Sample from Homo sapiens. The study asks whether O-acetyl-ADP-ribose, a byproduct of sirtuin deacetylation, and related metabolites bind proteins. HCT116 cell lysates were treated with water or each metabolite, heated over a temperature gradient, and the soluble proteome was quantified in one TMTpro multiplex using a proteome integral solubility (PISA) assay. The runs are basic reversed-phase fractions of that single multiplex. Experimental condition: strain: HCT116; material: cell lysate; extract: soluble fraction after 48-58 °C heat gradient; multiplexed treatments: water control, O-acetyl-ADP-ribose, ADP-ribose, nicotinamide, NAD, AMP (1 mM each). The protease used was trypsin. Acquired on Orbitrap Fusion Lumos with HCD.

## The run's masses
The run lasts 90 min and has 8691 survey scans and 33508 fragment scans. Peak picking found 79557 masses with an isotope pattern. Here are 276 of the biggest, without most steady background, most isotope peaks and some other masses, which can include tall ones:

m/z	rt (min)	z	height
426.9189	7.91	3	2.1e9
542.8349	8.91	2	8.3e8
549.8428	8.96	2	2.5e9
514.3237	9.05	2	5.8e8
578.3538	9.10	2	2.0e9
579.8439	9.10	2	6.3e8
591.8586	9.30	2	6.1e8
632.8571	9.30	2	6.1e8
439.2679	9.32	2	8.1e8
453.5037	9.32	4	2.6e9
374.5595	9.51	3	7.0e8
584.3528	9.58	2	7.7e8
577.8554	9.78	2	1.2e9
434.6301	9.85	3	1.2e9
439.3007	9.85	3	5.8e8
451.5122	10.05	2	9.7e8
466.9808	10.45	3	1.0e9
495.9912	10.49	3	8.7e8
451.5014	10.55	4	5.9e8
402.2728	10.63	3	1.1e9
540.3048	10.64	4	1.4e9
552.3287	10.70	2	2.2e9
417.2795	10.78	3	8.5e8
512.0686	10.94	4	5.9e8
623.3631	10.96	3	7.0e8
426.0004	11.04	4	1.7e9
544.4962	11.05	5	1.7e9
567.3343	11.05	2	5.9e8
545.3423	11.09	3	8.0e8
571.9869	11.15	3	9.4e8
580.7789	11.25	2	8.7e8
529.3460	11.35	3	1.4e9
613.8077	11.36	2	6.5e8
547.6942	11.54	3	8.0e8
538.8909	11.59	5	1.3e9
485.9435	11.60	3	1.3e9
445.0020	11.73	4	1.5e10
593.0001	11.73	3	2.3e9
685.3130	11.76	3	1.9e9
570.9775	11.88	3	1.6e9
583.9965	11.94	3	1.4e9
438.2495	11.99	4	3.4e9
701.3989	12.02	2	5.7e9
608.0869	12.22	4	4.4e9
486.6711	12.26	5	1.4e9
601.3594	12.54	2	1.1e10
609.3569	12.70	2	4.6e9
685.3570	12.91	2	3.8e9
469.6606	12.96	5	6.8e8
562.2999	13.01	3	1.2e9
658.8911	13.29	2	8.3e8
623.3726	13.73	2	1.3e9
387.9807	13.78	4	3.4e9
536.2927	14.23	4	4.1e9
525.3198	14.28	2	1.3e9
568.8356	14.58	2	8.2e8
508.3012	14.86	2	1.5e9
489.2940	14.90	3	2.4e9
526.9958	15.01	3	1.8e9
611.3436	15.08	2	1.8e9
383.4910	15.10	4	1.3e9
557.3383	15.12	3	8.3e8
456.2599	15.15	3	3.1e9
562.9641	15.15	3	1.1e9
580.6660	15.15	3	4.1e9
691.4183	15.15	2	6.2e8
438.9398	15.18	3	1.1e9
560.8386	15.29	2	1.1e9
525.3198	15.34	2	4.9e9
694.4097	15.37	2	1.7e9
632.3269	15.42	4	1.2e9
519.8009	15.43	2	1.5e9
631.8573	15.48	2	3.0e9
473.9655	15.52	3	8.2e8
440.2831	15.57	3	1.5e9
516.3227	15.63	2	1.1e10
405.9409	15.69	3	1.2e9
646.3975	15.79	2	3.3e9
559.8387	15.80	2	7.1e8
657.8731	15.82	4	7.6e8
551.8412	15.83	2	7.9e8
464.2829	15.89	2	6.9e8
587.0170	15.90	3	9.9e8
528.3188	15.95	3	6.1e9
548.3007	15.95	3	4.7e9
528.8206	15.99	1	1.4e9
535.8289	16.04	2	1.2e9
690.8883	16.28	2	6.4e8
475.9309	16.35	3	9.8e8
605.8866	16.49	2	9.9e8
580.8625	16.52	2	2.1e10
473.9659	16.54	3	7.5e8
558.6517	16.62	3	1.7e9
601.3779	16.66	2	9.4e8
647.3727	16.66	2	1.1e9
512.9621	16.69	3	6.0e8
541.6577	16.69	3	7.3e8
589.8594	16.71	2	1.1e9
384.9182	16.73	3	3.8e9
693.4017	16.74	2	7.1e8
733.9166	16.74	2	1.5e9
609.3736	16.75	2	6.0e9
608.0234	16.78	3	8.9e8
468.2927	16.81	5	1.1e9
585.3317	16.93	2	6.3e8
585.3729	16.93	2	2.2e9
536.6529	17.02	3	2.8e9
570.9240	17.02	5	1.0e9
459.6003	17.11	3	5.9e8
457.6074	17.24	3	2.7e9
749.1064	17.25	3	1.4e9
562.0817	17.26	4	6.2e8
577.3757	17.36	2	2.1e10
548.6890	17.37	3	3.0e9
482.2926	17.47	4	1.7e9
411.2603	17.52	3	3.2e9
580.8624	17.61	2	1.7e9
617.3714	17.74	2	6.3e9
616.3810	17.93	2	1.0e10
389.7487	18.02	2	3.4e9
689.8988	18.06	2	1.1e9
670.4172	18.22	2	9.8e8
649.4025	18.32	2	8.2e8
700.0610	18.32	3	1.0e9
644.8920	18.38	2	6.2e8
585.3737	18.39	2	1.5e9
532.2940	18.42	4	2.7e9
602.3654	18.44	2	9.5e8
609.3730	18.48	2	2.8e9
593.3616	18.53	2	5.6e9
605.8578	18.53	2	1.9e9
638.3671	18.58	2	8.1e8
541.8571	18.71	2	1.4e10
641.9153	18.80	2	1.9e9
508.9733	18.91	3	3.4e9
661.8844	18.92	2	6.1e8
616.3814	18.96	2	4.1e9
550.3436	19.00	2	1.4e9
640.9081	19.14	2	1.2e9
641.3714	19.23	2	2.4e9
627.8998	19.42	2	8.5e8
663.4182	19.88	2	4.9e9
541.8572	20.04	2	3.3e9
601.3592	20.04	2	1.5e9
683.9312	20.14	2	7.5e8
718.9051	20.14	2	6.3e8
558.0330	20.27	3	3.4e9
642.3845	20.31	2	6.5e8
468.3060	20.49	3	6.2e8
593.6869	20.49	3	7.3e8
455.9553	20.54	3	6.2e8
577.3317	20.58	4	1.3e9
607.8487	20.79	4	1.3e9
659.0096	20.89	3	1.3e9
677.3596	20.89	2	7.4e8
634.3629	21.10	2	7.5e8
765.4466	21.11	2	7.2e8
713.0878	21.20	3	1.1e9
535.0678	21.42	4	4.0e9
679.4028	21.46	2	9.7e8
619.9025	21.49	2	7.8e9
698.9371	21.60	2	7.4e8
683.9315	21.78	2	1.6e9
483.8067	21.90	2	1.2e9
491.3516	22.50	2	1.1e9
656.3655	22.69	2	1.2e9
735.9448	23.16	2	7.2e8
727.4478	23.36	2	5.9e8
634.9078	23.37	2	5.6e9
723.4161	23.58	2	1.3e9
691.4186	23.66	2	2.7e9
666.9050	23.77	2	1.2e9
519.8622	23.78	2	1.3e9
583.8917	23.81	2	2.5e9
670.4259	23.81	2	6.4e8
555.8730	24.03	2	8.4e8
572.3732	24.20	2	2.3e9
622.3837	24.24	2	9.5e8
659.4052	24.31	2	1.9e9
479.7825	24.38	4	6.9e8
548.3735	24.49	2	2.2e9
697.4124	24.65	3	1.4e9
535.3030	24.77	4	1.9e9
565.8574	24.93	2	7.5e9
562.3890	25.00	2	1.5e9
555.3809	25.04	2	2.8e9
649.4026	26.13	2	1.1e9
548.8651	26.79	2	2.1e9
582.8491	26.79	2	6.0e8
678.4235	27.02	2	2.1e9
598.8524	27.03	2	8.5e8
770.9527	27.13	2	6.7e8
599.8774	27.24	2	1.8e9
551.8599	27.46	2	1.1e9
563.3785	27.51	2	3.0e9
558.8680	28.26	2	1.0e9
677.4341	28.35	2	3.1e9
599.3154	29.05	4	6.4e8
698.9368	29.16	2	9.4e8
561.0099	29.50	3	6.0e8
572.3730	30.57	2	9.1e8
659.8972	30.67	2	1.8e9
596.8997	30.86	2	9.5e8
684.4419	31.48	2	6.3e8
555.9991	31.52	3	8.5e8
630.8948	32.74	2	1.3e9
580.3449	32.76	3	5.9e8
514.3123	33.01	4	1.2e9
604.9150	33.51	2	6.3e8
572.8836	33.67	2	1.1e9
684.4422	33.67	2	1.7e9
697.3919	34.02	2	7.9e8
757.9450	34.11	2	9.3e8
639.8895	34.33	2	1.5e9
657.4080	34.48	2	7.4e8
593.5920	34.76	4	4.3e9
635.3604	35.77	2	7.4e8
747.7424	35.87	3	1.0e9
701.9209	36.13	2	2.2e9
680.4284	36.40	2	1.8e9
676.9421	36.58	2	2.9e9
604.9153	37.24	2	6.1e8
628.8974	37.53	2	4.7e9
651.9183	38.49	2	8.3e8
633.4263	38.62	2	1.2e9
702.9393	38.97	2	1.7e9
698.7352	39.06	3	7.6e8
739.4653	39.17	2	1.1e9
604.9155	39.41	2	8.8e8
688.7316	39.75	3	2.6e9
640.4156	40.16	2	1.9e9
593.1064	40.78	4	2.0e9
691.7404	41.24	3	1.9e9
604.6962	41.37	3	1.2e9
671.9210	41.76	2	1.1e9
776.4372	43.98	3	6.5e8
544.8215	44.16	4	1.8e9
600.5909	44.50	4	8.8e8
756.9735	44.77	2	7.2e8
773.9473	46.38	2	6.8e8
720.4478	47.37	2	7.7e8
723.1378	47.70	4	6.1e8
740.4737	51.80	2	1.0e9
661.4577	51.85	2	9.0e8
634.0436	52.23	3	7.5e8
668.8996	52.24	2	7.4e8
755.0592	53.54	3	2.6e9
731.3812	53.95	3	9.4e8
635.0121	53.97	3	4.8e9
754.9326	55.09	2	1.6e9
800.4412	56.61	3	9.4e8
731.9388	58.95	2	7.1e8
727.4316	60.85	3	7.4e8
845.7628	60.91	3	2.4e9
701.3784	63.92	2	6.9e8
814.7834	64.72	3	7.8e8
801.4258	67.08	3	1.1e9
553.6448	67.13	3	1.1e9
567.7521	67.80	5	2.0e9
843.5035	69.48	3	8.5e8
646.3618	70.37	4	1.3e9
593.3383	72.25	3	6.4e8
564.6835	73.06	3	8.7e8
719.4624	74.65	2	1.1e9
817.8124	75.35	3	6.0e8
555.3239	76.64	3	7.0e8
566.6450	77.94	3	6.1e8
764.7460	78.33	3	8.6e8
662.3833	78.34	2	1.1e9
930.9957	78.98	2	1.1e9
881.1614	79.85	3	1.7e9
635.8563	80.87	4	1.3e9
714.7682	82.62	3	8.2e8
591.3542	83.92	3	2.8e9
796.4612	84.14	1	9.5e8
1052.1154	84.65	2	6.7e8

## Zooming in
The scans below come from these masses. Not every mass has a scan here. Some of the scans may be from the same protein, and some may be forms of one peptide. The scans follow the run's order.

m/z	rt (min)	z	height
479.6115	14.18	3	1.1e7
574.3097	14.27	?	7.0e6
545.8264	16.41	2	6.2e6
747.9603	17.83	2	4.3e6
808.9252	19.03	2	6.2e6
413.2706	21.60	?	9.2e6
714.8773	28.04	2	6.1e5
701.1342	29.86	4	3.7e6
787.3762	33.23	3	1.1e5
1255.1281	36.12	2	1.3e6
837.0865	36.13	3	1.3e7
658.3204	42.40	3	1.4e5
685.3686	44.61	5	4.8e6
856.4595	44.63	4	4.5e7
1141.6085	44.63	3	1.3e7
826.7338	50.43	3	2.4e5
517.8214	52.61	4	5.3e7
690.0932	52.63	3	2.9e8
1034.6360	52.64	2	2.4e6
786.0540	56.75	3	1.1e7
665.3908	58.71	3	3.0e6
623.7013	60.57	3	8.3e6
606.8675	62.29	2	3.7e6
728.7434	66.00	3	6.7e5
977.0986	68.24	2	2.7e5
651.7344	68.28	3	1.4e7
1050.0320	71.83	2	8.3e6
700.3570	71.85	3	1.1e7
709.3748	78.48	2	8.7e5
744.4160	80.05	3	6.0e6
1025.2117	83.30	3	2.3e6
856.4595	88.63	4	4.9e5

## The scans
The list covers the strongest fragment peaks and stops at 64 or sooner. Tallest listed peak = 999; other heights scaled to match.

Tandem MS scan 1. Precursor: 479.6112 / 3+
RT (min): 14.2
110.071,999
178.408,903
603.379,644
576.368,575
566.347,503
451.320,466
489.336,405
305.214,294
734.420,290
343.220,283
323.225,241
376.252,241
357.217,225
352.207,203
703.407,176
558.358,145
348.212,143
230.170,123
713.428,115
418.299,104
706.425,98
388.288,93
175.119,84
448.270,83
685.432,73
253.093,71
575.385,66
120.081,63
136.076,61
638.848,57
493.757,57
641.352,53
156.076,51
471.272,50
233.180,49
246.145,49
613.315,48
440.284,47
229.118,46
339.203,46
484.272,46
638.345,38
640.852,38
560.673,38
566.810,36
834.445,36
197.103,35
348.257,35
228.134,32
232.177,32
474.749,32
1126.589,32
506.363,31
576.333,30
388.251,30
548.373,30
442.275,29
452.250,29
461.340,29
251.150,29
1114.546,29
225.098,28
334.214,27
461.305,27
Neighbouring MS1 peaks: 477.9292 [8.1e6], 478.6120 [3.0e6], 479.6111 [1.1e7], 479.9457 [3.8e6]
Top hit: (+304.21)-ALNMHDK(+304.21)
Certainty: 0.99
Alternatives: none found
Assigned peaks:
110.071  imm(H)
603.379  b3
566.347  y2
451.320  y1
489.336  b2
305.214  cleaved tag
734.420  b4
376.252  b1
352.207  y3^2
703.407  y3
706.425  a4
253.093  internal HD
575.385  a3
493.757  b6^2
834.445  y4
348.257  a1
228.134  internal LN
474.749  y5^2
461.340  a2
225.098  internal HD-28

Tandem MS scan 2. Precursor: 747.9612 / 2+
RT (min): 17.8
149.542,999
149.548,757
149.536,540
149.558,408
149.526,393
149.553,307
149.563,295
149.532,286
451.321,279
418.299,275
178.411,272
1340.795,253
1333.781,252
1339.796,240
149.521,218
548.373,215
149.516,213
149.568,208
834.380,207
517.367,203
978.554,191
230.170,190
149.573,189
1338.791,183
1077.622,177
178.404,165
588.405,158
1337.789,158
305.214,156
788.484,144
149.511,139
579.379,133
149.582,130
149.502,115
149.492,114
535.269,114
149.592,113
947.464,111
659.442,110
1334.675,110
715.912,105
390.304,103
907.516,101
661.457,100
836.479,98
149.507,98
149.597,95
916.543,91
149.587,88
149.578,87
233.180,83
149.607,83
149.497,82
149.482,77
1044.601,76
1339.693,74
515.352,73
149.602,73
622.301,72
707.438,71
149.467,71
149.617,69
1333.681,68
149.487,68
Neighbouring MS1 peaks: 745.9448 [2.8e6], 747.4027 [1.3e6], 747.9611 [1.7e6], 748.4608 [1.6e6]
Top hit: (+304.21)-LVAAEQQK(+304.21)
Certainty: 0.99
Alternatives: none found
Assigned peaks:
451.321  y1
418.299  b1
517.367  b2
978.554  y6
1077.622  y7
588.405  b3
305.214  cleaved tag
788.484  b5
579.379  y2
659.442  b4
390.304  a1
907.516  y5
836.479  y4
916.543  b6
1044.601  b7
707.438  y3

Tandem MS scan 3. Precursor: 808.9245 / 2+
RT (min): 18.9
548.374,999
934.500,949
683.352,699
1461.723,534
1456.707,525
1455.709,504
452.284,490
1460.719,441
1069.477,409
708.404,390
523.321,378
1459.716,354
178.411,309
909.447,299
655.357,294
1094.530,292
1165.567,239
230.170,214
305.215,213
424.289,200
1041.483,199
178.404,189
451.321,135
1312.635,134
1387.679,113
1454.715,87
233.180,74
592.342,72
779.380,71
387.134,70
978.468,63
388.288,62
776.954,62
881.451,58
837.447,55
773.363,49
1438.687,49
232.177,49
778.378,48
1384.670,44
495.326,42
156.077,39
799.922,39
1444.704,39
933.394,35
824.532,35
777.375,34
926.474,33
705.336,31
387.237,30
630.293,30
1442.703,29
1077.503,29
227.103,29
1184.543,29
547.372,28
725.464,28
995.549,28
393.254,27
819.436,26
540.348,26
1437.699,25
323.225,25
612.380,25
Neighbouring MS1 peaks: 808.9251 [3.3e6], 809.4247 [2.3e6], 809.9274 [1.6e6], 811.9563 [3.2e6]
Top hit: (+304.21)-FAC(+57.02)PEC(+57.02)PK(+304.21)
Certainty: 0.99
Alternatives: none found
Assigned peaks:
548.374  y2
934.500  y5
683.352  b3
452.284  b1
1069.477  b6
708.404  y3
523.321  b2
909.447  b5
655.357  a3
1094.530  y6
1165.567  y7
305.215  cleaved tag
424.289  a1
1041.483  a6
451.321  y1
387.134  internal C(+57.02)PE
881.451  a5
837.447  y4
495.326  a2
799.922  prec-18^2
1077.503  y6-17
227.103  internal PE
819.436  y4-18

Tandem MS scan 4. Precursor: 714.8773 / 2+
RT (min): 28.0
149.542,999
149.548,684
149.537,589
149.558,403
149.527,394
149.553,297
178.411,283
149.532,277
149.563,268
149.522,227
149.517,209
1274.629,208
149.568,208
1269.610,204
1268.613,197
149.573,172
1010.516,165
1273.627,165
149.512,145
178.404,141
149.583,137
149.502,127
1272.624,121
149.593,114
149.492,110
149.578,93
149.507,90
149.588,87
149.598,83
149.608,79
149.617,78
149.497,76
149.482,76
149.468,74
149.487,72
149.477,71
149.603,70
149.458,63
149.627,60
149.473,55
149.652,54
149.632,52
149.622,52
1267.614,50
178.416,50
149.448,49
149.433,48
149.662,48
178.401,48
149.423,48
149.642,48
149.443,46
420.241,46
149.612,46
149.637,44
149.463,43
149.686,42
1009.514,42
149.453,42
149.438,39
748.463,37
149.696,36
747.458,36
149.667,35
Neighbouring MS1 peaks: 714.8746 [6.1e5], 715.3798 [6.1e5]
Top hit: (+304.21)-DLLTPC(+57.02)YSR
Certainty: 0.85
Alternatives: none found
Assigned peaks:
420.241  b1
1009.514  y8
747.458  b4

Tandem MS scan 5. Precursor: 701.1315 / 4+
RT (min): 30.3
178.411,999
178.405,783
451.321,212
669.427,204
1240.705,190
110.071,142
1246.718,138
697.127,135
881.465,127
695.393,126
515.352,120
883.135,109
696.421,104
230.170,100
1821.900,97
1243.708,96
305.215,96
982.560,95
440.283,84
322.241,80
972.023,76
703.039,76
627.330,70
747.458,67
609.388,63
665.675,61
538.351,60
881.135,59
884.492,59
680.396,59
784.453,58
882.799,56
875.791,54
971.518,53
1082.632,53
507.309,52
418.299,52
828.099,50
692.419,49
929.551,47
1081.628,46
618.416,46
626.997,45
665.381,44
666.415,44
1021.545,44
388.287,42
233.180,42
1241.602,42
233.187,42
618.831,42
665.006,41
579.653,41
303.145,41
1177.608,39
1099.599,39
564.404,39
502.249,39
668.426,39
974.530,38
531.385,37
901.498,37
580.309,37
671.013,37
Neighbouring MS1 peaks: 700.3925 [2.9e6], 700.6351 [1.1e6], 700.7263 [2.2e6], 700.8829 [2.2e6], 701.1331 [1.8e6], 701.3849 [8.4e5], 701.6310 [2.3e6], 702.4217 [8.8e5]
Top hit: no reliable match

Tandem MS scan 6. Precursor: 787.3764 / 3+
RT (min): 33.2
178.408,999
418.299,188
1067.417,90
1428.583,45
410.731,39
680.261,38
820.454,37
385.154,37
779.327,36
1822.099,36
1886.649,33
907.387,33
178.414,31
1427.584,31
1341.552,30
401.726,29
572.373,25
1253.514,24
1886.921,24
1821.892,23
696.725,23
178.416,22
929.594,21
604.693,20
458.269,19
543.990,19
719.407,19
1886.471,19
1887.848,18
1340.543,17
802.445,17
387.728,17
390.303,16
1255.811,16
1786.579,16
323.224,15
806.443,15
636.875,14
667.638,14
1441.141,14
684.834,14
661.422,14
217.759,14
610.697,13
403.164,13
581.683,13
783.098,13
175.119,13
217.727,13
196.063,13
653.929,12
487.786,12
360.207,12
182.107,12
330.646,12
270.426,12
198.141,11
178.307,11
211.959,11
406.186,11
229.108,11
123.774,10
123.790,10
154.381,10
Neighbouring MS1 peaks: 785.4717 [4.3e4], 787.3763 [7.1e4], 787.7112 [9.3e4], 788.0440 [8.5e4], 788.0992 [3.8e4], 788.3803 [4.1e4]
Top hit: (+304.21)-IPGM(+15.99)TLSSSVC(+57.02)QVNC(+57.02)C(+57.02)AR
Certainty: 0.99
Alternatives: none found
Assigned peaks:
418.299  b1
1067.417  y8
1428.583  y12 isotope
680.261  y5
820.454  b5
779.327  y6
907.387  y7
1427.584  y12
572.373  b3
1253.514  y10
719.407  b4
1340.543  y11
802.445  b5-18
390.303  a1
403.164  internal PGM(+15.99)T
175.119  y1
406.186  y3

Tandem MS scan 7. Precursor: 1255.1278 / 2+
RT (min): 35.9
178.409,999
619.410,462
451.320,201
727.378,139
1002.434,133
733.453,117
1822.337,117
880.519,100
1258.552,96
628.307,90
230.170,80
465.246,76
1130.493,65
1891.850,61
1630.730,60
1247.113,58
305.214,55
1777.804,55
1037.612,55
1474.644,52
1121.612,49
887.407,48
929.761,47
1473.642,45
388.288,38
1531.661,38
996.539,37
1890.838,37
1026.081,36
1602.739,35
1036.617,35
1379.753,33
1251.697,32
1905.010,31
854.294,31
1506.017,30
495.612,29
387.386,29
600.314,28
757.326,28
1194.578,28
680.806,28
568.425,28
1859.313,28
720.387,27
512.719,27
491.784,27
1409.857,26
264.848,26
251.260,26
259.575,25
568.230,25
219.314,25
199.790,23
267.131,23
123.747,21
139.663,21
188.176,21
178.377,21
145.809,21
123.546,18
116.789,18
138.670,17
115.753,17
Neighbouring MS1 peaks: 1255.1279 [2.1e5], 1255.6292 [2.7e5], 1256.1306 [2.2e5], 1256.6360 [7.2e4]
Top hit: (+304.21)-C(+57.02)YVC(+57.02)DQQTNGVFNPAK(+304.21)
Certainty: 0.99
Alternatives: none found
Assigned peaks:
619.410  y3
451.320  y1
727.378  b3
1002.434  b5
733.453  y4
880.519  y5
1258.552  b7
628.307  b2
465.246  b1
1130.493  b6
1891.850  b13 isotope
305.214  cleaved tag
1474.644  b9 isotope
887.407  b4
1473.642  b9
1890.838  b13
1036.617  y7
1379.753  y10
1251.697  y9
600.314  a2

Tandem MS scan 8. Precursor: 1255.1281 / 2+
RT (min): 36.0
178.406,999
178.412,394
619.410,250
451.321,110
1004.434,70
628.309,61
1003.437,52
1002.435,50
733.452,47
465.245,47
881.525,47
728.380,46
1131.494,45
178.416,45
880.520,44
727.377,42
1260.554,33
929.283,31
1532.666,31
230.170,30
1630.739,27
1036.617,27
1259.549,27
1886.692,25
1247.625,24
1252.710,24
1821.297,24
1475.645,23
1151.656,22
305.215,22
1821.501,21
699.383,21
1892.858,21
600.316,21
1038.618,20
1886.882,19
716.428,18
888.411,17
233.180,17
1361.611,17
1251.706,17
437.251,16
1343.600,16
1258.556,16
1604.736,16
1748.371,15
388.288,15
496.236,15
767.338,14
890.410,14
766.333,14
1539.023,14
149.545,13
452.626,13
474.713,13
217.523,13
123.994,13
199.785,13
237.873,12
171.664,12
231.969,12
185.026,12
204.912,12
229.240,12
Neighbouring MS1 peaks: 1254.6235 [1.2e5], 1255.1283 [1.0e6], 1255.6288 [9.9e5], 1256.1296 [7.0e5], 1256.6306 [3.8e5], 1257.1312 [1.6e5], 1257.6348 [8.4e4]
The same precursor as scan 7 and at about the same time. Recurring here: scan 7's b5, b7, y1, y3, y4, y5, y7 and y9.
Top hit: (+304.21)-C(+57.02)YVC(+57.02)DQQTNGVFNPAK(+304.21)
Certainty: 0.99
Alternatives: none found
Assigned peaks:
619.410  y3
451.321  y1
628.309  b2
1003.437  b5 isotope
1002.435  b5
733.452  y4
465.245  b1
881.525  y5 isotope
880.520  y5
727.377  b3
1036.617  y7
1252.710  y9 isotope
305.215  cleaved tag
699.383  a3
600.316  a2
716.428  y4-17
1251.706  y9
437.251  a1
1258.556  b7

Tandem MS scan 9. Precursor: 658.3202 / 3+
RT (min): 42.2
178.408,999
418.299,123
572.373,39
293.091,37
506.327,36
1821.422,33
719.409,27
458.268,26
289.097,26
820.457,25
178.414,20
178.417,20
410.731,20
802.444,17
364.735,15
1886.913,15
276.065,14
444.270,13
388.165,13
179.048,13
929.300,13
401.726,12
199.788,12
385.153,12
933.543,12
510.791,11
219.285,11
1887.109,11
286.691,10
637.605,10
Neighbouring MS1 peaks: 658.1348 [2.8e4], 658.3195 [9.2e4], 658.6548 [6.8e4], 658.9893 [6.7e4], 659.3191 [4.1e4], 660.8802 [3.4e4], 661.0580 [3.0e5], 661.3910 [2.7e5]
Relative to scan 6, this peptide measures about 387.17 Da lighter. Recurring here: scan 6's b1, b3, b4 and b5. Moved by the same mass: that scan's y5 to 293.091 (y2 here).
Top hit: (+304.21)-IPGM(+15.99)TLSSSVC(+57.02)QVNC(+57.02)
Certainty: 0.98
Alternatives: none found
Assigned peaks:
418.299  b1
572.373  b3
293.091  y2
719.409  b4
820.457  b5
802.444  b5-18
276.065  y2-17
179.048  y1
933.543  b6

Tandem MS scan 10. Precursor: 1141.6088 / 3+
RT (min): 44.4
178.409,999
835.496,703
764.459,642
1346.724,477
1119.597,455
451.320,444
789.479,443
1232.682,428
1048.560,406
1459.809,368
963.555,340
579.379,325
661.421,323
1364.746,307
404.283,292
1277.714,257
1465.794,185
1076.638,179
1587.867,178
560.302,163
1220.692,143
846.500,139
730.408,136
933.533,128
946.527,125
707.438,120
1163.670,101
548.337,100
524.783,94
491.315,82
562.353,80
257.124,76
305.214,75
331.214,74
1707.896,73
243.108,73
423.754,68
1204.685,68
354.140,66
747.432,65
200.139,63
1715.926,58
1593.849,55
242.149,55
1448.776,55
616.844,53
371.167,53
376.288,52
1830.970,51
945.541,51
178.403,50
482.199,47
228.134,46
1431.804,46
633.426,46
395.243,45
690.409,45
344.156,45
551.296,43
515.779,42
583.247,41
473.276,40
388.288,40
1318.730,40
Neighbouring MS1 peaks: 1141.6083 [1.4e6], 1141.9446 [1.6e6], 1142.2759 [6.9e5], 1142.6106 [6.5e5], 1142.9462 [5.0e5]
Top hit: (+304.21)-VSGLQGSDALNIQQNQTSGGSLQAGQQK(+304.21)
Certainty: 0.99
Alternatives: none found
Assigned peaks:
835.496  y5
764.459  y4
1346.724  b11
1119.597  b9
451.320  y1
789.479  b5
1232.682  b10
1048.560  b8
1459.809  b12
963.555  y6
579.379  y2
661.421  b4
1364.746  y11
404.283  b1
1277.714  y10
1465.794  y12
1076.638  y7
1587.867  b13
1220.692  y9
846.500  b6
933.533  b7
946.527  y6-17
707.438  y3
1163.670  y8
548.337  b3
491.315  b2
562.353  y2-17
257.124  internal QQ
305.214  cleaved tag
1707.896  y14
243.108  internal QN
1204.685  a10
747.432  y4-17
200.139  internal LN-28
1715.926  b14
1593.849  y13
242.149  internal LQ
1448.776  y12-17
371.167  internal QQN
376.288  a1
228.134  internal LN
1431.804  a12
633.426  a4
690.409  y3-17
344.156  internal NQT
1318.730  a11

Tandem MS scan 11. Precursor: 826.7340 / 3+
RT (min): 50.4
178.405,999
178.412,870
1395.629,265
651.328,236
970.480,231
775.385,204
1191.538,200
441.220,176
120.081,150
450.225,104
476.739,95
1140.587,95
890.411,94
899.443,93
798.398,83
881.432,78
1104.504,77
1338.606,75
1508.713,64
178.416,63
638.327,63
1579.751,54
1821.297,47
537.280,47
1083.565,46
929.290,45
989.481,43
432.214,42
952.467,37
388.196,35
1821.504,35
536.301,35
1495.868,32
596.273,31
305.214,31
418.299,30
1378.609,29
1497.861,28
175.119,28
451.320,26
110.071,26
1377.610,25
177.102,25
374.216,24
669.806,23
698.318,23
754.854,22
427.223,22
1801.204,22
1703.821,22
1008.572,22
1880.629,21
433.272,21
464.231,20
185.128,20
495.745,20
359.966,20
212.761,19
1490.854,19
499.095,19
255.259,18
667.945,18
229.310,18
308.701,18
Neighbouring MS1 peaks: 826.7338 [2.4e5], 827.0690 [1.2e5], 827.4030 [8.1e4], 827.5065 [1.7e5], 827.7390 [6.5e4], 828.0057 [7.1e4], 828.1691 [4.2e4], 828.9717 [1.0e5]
Top hit: (+304.21)-SGSDFTALGFSDVDHTYAQR
Certainty: 0.99
Alternatives: none found
Assigned peaks:
1395.629  y12
651.328  b4
970.480  b7
775.385  y6
1191.538  y10
120.081  imm(F)
1140.587  b9
890.411  y7
899.443  b6
798.398  b5
881.432  b6-18
1104.504  y9
1338.606  y11
1508.713  y13
638.327  y5
1579.751  y14
537.280  y4
1083.565  b8
989.481  y8
952.467  b7-18
388.196  y6^2
536.301  b3
596.273  y10^2
305.214  cleaved tag
1378.609  y12-17
175.119  y1
110.071  imm(H)
1377.610  y12-18
374.216  y3
669.806  y11^2
698.318  y12^2
754.854  y13^2
1703.821  b14
185.128  internal AL

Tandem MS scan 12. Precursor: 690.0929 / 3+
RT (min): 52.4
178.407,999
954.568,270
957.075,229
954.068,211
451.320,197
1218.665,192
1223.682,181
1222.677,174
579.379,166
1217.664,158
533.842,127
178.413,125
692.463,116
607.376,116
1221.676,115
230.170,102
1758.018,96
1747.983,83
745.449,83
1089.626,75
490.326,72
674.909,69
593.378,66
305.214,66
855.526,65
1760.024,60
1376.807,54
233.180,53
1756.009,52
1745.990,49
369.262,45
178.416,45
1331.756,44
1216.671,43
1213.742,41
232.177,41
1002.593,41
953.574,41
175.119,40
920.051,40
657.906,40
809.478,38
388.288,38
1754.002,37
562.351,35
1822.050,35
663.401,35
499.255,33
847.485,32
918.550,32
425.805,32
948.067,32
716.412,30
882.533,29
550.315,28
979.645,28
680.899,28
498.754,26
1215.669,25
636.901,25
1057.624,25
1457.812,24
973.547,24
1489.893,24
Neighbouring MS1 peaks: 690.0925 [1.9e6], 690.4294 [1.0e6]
Top hit: (+304.21)-K(+304.21)LESFYIQK(+304.21)
Certainty: 0.99
Alternatives: none found
Assigned peaks:
451.320  y1
1218.665  y7
579.379  y2
533.842  b4^2
692.463  y3
607.376  b5^2
745.449  b7^2
1089.626  y6
490.326  b3^2
305.214  cleaved tag
855.526  y4
1376.807  b6
369.262  b1^2
1331.756  y8
1213.742  b5
1002.593  y5
809.478  b8^2
562.351  y2-17
425.805  b2^2
979.645  b3
1489.893  b7

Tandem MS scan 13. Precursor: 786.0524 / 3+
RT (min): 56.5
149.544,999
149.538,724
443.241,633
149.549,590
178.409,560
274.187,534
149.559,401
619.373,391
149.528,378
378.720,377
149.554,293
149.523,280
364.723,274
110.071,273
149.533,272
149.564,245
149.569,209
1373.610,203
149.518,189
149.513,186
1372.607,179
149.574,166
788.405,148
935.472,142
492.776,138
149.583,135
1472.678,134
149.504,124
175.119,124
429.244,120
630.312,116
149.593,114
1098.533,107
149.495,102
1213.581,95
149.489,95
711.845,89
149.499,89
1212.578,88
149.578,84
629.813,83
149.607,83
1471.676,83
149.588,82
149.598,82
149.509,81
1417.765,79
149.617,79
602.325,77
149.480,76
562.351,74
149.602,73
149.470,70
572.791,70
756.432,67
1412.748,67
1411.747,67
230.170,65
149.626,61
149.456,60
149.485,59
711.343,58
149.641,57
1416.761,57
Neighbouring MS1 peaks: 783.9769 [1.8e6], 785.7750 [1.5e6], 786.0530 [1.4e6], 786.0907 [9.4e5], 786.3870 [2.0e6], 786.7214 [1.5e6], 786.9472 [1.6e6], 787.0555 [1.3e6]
Top hit: (+304.21)-GVTGHEVC(+57.02)NYFWNVDVR
Certainty: 0.99
Alternatives: none found
Assigned peaks:
443.241  b6^2
274.187  y2
619.373  b4
378.720  b5^2
110.071  imm(H)
1373.610  y10 isotope
1372.607  y10
788.405  y6
935.472  y7
492.776  b7^2
1472.678  y11 isotope
175.119  y1
630.312  b9^2 isotope
1098.533  y8
1213.581  y9 isotope
711.845  b10^2 isotope
1212.578  y9
629.813  b9^2
1471.676  y11
602.325  y5
562.351  b3
572.791  b8^2
756.432  b5
711.343  b10^2

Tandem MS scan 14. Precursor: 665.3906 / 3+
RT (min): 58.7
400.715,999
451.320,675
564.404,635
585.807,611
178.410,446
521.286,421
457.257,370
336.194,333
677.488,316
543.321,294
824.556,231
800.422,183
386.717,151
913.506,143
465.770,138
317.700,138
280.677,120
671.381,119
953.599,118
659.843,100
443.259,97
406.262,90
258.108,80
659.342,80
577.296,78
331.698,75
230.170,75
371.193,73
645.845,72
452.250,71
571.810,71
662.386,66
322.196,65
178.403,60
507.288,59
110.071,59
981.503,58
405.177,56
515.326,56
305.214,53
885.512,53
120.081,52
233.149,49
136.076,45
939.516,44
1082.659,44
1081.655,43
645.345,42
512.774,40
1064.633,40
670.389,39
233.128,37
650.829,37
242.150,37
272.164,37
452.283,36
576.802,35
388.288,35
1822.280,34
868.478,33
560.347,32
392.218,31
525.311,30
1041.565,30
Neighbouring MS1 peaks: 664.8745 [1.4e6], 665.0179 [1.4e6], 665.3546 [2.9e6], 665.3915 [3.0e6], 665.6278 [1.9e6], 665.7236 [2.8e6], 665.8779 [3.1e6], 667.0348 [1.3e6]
Top hit: (+304.21)-THQELQEFLLK(+304.21)
Certainty: 0.99
Alternatives: none found
Assigned peaks:
400.715  b4^2
451.320  y1
564.404  y2
585.807  b7^2
521.286  b6^2
457.257  b5^2
336.194  b3^2
677.488  y3
543.321  b2
824.556  y4
800.422  b4
913.506  b5
671.381  b3
953.599  y5
659.843  b8^2 isotope
406.262  b1
258.108  internal QE
659.342  b8^2
577.296  b7-17^2
371.193  internal QEL
110.071  imm(H)
405.177  internal QEF
515.326  a2
305.214  cleaved tag
885.512  a5
120.081  imm(F)
1082.659  y6 isotope
1081.655  y6
512.774  b6-17^2
1064.633  y6-17
650.829  b8-17^2
242.150  internal LQ
272.164  b2^2
576.802  b7-18^2
525.311  b2-18
1041.565  b6

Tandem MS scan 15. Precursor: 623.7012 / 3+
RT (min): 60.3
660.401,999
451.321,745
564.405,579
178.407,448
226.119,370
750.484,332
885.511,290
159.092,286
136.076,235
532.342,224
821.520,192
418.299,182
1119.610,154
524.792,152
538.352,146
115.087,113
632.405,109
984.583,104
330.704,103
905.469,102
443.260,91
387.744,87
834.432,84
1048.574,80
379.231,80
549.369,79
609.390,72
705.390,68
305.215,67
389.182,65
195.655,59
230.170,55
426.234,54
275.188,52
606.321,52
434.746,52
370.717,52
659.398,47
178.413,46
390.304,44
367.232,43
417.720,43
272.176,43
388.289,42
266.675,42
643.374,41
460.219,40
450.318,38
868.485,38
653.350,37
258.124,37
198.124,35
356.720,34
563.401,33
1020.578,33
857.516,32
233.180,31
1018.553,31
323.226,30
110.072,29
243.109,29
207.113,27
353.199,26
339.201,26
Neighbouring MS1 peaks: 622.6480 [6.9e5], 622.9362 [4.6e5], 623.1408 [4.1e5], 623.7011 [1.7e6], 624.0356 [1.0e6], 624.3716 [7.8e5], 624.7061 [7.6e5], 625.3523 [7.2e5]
Top hit: (+304.21)-INQPQYAWLK(+304.21)
Certainty: 0.99
Alternatives: none found
Assigned peaks:
660.401  b3
451.321  y1
564.405  y2
226.119  internal QP
750.484  y3
885.511  b5
159.092  imm(W)
136.076  imm(Y)
532.342  b2
821.520  y4
418.299  b1
1119.610  b7
632.405  a3
984.583  y5
1048.574  b6
305.215  cleaved tag
389.182  internal PQY
390.304  a1
367.232  y3-17^2
643.374  b3-17
460.219  internal PQYA
868.485  b5-17
258.124  internal AW
198.124  internal QP-28
1020.578  a6
857.516  a5
243.109  internal NQ

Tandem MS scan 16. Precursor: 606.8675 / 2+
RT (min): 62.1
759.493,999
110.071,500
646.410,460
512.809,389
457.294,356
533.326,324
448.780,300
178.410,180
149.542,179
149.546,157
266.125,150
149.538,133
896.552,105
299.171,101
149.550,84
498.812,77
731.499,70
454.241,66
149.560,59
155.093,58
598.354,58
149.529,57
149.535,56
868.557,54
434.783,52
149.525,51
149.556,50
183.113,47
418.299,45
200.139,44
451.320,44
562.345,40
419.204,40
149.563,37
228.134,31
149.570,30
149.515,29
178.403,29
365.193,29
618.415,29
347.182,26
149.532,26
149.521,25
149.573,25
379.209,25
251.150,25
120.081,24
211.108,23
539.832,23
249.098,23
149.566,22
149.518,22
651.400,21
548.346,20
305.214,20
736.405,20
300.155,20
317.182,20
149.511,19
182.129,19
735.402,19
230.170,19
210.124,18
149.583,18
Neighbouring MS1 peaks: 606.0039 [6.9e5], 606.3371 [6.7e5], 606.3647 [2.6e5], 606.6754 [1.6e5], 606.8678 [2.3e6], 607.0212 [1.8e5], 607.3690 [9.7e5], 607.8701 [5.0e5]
Top hit: (+304.21)-LDILHQVA
Certainty: 0.99
Alternatives: none found
Assigned peaks:
759.493  b4
110.071  imm(H)
646.410  b3
512.809  b6^2
533.326  b2
448.780  b5^2
266.125  internal HQ
896.552  b5
299.171  y3-18
731.499  a4
454.241  y4
598.354  prec-17^2
868.557  a5
418.299  b1
200.139  internal QV-28
562.345  b7^2
228.134  internal QV
365.193  internal HQV
618.415  a3
379.209  internal LHQ
251.150  internal LH
305.214  cleaved tag
300.155  y3-17
317.182  y3

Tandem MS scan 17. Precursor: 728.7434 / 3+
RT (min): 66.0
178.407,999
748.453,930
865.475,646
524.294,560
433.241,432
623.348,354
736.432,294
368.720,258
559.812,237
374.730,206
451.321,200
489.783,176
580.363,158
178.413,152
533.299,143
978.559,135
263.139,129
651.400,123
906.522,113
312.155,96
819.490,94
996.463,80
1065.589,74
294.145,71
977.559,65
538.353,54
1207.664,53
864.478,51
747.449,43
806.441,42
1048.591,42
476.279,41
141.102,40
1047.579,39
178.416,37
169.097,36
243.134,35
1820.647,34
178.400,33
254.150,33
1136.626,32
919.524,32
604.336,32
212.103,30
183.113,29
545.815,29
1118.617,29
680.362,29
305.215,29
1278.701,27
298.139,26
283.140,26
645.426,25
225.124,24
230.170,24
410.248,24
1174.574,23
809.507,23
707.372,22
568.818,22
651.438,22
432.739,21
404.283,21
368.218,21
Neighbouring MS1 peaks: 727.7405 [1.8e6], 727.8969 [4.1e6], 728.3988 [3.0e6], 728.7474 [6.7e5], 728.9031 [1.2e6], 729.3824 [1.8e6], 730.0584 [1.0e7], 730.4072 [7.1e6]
Top hit: (+304.21)-GNFLELSAAASAPAEK(+304.21)
Certainty: 0.99
Alternatives: none found
Assigned peaks:
748.453  y4
865.475  b5
623.348  b3
736.432  b4
374.730  y4^2
451.321  y1
580.363  y2
978.559  b6
651.400  y3
906.522  y6
819.490  y5
1065.589  b7
977.559  y7
1207.664  b9
1048.591  y8
476.279  b2
141.102  internal AP-28
1047.579  b7-18
169.097  internal AP
243.134  internal LE
1136.626  b8
1118.617  b8-18
305.215  cleaved tag
1278.701  b10
298.139  internal PAE
225.124  internal LE-18
410.248  y5^2

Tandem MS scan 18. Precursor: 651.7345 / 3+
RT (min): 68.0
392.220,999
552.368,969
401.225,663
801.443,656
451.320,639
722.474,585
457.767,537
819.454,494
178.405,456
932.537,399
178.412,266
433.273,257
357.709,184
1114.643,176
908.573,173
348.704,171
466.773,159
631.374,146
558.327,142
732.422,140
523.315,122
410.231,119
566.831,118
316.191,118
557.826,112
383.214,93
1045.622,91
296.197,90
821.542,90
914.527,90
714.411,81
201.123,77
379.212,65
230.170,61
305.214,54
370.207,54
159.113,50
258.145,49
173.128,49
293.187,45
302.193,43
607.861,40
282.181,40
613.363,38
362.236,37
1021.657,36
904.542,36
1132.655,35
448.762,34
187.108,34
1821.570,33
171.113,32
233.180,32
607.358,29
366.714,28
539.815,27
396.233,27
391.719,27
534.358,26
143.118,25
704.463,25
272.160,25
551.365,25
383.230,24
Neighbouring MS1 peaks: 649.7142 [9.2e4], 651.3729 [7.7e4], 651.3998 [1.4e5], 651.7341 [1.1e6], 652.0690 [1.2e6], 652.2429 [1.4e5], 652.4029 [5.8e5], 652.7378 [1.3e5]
Top hit: (+304.21)-GAPTTSLISVAVTK(+304.21)
Certainty: 0.99
Alternatives: none found
Assigned peaks:
552.368  y2
801.443  b6-18
451.320  y1
722.474  y4
819.454  b6
932.537  b7
433.273  b2
1114.643  b9-18
908.573  y6
631.374  b4
732.422  b5
1045.622  b8
821.542  y5
914.527  b7-18
714.411  b5-18
201.123  internal SL
305.214  cleaved tag
159.113  internal SV-28
258.145  internal SVA
173.128  internal SL-28
613.363  b4-18
362.236  b1
1021.657  y7
904.542  a7
1132.655  b9
187.108  internal SV
171.113  internal VA
534.358  y2-18
143.118  internal VA-28
704.463  y4-18
272.160  internal AVT

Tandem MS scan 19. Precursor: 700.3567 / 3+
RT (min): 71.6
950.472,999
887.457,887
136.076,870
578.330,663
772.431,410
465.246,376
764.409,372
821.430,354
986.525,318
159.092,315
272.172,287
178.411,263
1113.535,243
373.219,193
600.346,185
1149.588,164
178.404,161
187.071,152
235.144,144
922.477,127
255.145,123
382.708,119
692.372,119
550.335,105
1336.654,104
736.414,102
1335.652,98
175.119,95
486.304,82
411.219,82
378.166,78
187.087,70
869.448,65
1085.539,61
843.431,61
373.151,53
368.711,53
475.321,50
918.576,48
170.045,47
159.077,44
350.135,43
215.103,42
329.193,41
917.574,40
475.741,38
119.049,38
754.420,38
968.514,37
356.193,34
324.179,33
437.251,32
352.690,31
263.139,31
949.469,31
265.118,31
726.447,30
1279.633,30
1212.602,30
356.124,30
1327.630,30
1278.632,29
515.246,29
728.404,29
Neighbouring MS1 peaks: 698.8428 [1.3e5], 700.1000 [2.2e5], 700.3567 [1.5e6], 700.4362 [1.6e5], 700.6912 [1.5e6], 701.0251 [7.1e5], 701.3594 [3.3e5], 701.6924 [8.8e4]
Top hit: (+304.21)-C(+57.02)LWGEYVDATNLTPR
Certainty: 0.99
Alternatives: none found
Assigned peaks:
950.472  b5
887.457  y8
136.076  imm(Y)
578.330  b2
772.431  y7
465.246  b1
764.409  b3
821.430  b4
986.525  y9
159.092  imm(W)
272.172  y2
1113.535  b6
373.219  y3
600.346  y5
1149.588  y10
187.071  internal GE
235.144  y4-17^2
922.477  a5
255.145  y2-17
550.335  a2
1336.654  y12 isotope
736.414  a3
1335.652  y12
175.119  y1
486.304  y4
378.166  internal YVD
869.448  y8-18
1085.539  a6
373.151  internal WGE
159.077  internal GE-28
350.135  internal GEY
215.103  internal VD
754.420  y7-18
968.514  y9-18
356.193  y3-17
437.251  a1
263.139  internal YV
1279.633  y11 isotope
1212.602  b7
1327.630  b8
1278.632  y11

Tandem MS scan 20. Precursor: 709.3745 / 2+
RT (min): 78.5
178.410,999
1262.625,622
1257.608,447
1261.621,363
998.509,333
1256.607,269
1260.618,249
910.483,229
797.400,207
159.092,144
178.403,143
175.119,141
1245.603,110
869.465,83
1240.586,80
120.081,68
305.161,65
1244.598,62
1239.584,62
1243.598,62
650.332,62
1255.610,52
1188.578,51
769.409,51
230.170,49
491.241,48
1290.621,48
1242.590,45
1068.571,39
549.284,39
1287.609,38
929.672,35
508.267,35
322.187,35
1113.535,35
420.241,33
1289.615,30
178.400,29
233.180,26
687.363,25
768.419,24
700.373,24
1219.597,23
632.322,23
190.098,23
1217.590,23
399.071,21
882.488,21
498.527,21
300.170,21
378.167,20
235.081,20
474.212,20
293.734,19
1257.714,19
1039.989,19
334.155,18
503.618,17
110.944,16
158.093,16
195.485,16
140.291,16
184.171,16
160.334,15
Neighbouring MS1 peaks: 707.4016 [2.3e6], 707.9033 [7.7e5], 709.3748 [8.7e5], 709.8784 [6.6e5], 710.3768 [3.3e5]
Top hit: (+304.21)-DETFLWFR
Certainty: 0.99
Alternatives: none found
Assigned peaks:
998.509  y7
910.483  b5
797.400  b4
159.092  imm(W)
175.119  y1
869.465  y6
120.081  imm(F)
305.161  y2-17
650.332  b3
769.409  a4
491.241  y3-17
549.284  b2
508.267  y3
322.187  y2
420.241  b1
768.419  y5
700.373  prec-18^2
632.322  b3-18
882.488  a5
378.167  internal ETF
158.093  y1-17

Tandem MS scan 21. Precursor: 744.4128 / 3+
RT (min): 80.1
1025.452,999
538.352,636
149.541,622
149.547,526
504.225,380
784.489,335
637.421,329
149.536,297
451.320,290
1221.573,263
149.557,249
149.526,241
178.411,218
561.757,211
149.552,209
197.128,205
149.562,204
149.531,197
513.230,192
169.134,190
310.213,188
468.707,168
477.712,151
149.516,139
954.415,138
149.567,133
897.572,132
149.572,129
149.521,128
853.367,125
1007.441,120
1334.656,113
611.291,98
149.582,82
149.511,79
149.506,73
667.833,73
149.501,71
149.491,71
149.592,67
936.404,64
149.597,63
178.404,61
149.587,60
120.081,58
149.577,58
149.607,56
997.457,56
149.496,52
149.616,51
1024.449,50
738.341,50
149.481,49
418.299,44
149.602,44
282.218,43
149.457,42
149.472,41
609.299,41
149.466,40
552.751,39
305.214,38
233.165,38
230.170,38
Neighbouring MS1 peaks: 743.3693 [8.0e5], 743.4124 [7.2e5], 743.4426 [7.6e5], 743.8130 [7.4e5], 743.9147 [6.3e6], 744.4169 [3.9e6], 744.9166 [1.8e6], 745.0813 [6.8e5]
Top hit: (+304.21)-C(+57.02)GSEDTAPVIIFVSK(+304.21)
Certainty: 0.99
Alternatives: none found
Assigned peaks:
1025.452  b7
538.352  y2
784.489  y4
637.421  y3
451.320  y1
1221.573  b9
310.213  internal PVI
954.415  b6
897.572  y5
853.367  b5
1007.441  b7-18
1334.656  b10
936.404  b6-18
120.081  imm(F)
997.457  a7
738.341  b4
609.299  b3
305.214  cleaved tag

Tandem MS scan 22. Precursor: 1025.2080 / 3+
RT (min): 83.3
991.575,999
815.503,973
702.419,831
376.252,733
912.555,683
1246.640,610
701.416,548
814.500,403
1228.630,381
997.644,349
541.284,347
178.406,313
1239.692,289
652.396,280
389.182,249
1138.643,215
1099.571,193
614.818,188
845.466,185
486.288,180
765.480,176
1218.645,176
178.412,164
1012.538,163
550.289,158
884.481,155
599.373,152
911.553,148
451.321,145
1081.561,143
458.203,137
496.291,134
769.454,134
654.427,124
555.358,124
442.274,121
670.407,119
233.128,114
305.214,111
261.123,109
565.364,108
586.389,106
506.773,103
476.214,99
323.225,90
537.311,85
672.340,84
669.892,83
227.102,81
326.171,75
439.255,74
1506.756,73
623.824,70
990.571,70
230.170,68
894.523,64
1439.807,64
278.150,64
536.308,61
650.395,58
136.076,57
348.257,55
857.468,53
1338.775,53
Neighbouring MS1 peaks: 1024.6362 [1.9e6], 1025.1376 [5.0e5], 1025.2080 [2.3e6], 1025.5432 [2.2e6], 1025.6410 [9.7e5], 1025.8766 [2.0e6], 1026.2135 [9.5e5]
Top hit: (+304.21)-HIVDDQSFPYQSITFPELSNK(+304.21)
Certainty: 0.99
Alternatives: none found
Assigned peaks:
991.575  y6
1246.640  b8
1228.630  b8-18
541.284  b7-18^2
1239.692  y8
652.396  y3
389.182  internal PYQ
1138.643  y7
1099.571  b7
614.818  b8-18^2
765.480  y4
1218.645  a8
1012.538  b6
550.289  b7^2
884.481  b5
451.321  y1
1081.561  b7-18
496.291  y6^2
769.454  b4
654.427  b3
555.358  b2
442.274  b1
233.128  internal PY-28
305.214  cleaved tag
261.123  internal PY
565.364  y2
506.773  b6^2
476.214  internal PYQS
227.102  internal PE
439.255  y5-17^2
1506.756  b10
623.824  b8^2
894.523  y5
1439.807  y10
136.076  imm(Y)

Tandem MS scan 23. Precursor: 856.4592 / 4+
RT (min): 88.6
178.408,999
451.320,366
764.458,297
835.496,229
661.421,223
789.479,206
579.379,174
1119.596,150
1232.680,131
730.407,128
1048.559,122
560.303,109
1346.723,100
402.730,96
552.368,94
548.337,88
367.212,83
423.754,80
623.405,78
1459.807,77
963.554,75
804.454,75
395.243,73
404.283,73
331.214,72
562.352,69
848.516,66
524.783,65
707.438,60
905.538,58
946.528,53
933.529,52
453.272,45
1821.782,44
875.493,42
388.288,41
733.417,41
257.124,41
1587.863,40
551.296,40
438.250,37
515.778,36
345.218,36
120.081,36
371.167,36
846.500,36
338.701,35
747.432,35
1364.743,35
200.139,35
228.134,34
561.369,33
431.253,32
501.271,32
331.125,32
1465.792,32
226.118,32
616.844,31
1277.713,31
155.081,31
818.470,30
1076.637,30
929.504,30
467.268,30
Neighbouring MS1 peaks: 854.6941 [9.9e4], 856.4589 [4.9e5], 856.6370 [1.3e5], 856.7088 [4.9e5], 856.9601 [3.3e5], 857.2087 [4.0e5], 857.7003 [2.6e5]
The same neutral mass as scan 10, at another charge, but 44 min later. Shared peaks include scan 10's y3, y4, y5, y6, y7, y10, y11 and y12.
Top hit: (+304.21)-VSGLQGSDALNIQQNQTSGGSLQAGQQK(+304.21)
Certainty: 0.99
Alternatives: none found
Assigned peaks:
451.320  y1
764.458  y4
835.496  y5
661.421  b4
789.479  b5
579.379  y2
1119.596  b9
1232.680  b10
1048.559  b8
1346.723  b11
548.337  b3
1459.807  b12
963.554  y6
404.283  b1
562.352  y2-17
707.438  y3
905.538  a7
946.528  y6-17
933.529  b7
257.124  internal QQ
1587.863  b13
371.167  internal QQN
846.500  b6
747.432  y4-17
1364.743  y11
200.139  internal LN-28
228.134  internal LN
561.369  y2-18
331.125  internal GSDA
1465.792  y12
1277.713  y10
818.470  y5-17
1076.637  y7

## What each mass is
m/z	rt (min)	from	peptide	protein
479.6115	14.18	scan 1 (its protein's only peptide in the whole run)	(+304.21)-ALNMHDK(+304.21)	DERA (rests on one peptide)
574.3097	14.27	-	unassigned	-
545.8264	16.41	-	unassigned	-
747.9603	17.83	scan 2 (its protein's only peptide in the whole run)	(+304.21)-LVAAEQQK(+304.21)	TIMM8B (rests on one peptide)
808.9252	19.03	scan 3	(+304.21)-FAC(+57.02)PEC(+57.02)PK(+304.21)	SP1
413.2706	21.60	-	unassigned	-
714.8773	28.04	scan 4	(+304.21)-DLLTPC(+57.02)YSR	HEXB
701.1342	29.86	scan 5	unassigned	-
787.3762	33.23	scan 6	(+304.21)-IPGM(+15.99)TLSSSVC(+57.02)QVNC(+57.02)C(+57.02)AR	BUB1B
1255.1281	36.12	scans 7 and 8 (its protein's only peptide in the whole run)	(+304.21)-C(+57.02)YVC(+57.02)DQQTNGVFNPAK(+304.21)	RNF113A (rests on one peptide)
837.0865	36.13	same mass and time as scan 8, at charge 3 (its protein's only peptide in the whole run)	(+304.21)-C(+57.02)YVC(+57.02)DQQTNGVFNPAK(+304.21)	RNF113A (rests on one peptide)
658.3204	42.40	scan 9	(+304.21)-IPGM(+15.99)TLSSSVC(+57.02)QVNC(+57.02)	BUB1B
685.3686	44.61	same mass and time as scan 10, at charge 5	(+304.21)-VSGLQGSDALNIQQNQTSGGSLQAGQQK(+304.21)	SP1
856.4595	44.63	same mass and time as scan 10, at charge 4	(+304.21)-VSGLQGSDALNIQQNQTSGGSLQAGQQK(+304.21)	SP1
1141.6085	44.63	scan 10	(+304.21)-VSGLQGSDALNIQQNQTSGGSLQAGQQK(+304.21)	SP1
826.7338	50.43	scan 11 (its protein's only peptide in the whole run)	(+304.21)-SGSDFTALGFSDVDHTYAQR	MKLN1 (rests on one peptide)
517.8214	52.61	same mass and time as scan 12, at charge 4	(+304.21)-K(+304.21)LESFYIQK(+304.21)	HEXB
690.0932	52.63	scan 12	(+304.21)-K(+304.21)LESFYIQK(+304.21)	HEXB
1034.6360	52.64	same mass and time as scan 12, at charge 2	(+304.21)-K(+304.21)LESFYIQK(+304.21)	HEXB
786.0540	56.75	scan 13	(+304.21)-GVTGHEVC(+57.02)NYFWNVDVR	CERT1
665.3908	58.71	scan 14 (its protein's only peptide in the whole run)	(+304.21)-THQELQEFLLK(+304.21)	ZCCHC2 (rests on one peptide)
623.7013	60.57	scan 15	(+304.21)-INQPQYAWLK(+304.21)	ALDH7A1
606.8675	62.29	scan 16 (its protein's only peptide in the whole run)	(+304.21)-LDILHQVA	MRPL4 (rests on one peptide)
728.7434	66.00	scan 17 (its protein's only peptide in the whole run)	(+304.21)-GNFLELSAAASAPAEK(+304.21)	VWA1 (rests on one peptide)
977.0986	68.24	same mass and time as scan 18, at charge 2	(+304.21)-GAPTTSLISVAVTK(+304.21)	ALDH7A1
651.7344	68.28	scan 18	(+304.21)-GAPTTSLISVAVTK(+304.21)	ALDH7A1
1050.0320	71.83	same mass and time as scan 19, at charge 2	(+304.21)-C(+57.02)LWGEYVDATNLTPR	HEXB
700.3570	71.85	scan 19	(+304.21)-C(+57.02)LWGEYVDATNLTPR	HEXB
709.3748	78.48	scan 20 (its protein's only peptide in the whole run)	(+304.21)-DETFLWFR	MYO10 (rests on one peptide)
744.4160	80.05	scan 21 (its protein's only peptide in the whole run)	(+304.21)-C(+57.02)GSEDTAPVIIFVSK(+304.21)	EFL1 (rests on one peptide)
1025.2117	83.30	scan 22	(+304.21)-HIVDDQSFPYQSITFPELSNK(+304.21)	HEXB
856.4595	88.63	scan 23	(+304.21)-VSGLQGSDALNIQQNQTSGGSLQAGQQK(+304.21)	SP1

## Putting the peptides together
- Scans 3, 10 and 23: 2 peptides of Transcription factor Sp1 (SP1, P08047). These scans cover residues 359-386 and 686-693 of its 785 residues.
- Scans 4, 12, 19 and 22: 4 peptides of Beta-hexosaminidase subunit beta (HEXB, P07686). These scans cover residues 237-257, 304-312, 382-390 and 487-501 of its 556 residues.
- Scans 6 and 9: 2 peptides of Mitotic checkpoint serine/threonine-protein kinase BUB1 beta (BUB1B, O60566). These scans cover residues 489-506 of its 1050 residues.
- Scans 15 and 18: 2 peptides of Alpha-aminoadipic semialdehyde dehydrogenase (ALDH7A1, P49419). These scans cover residues 34-43 and 219-232 of its 539 residues.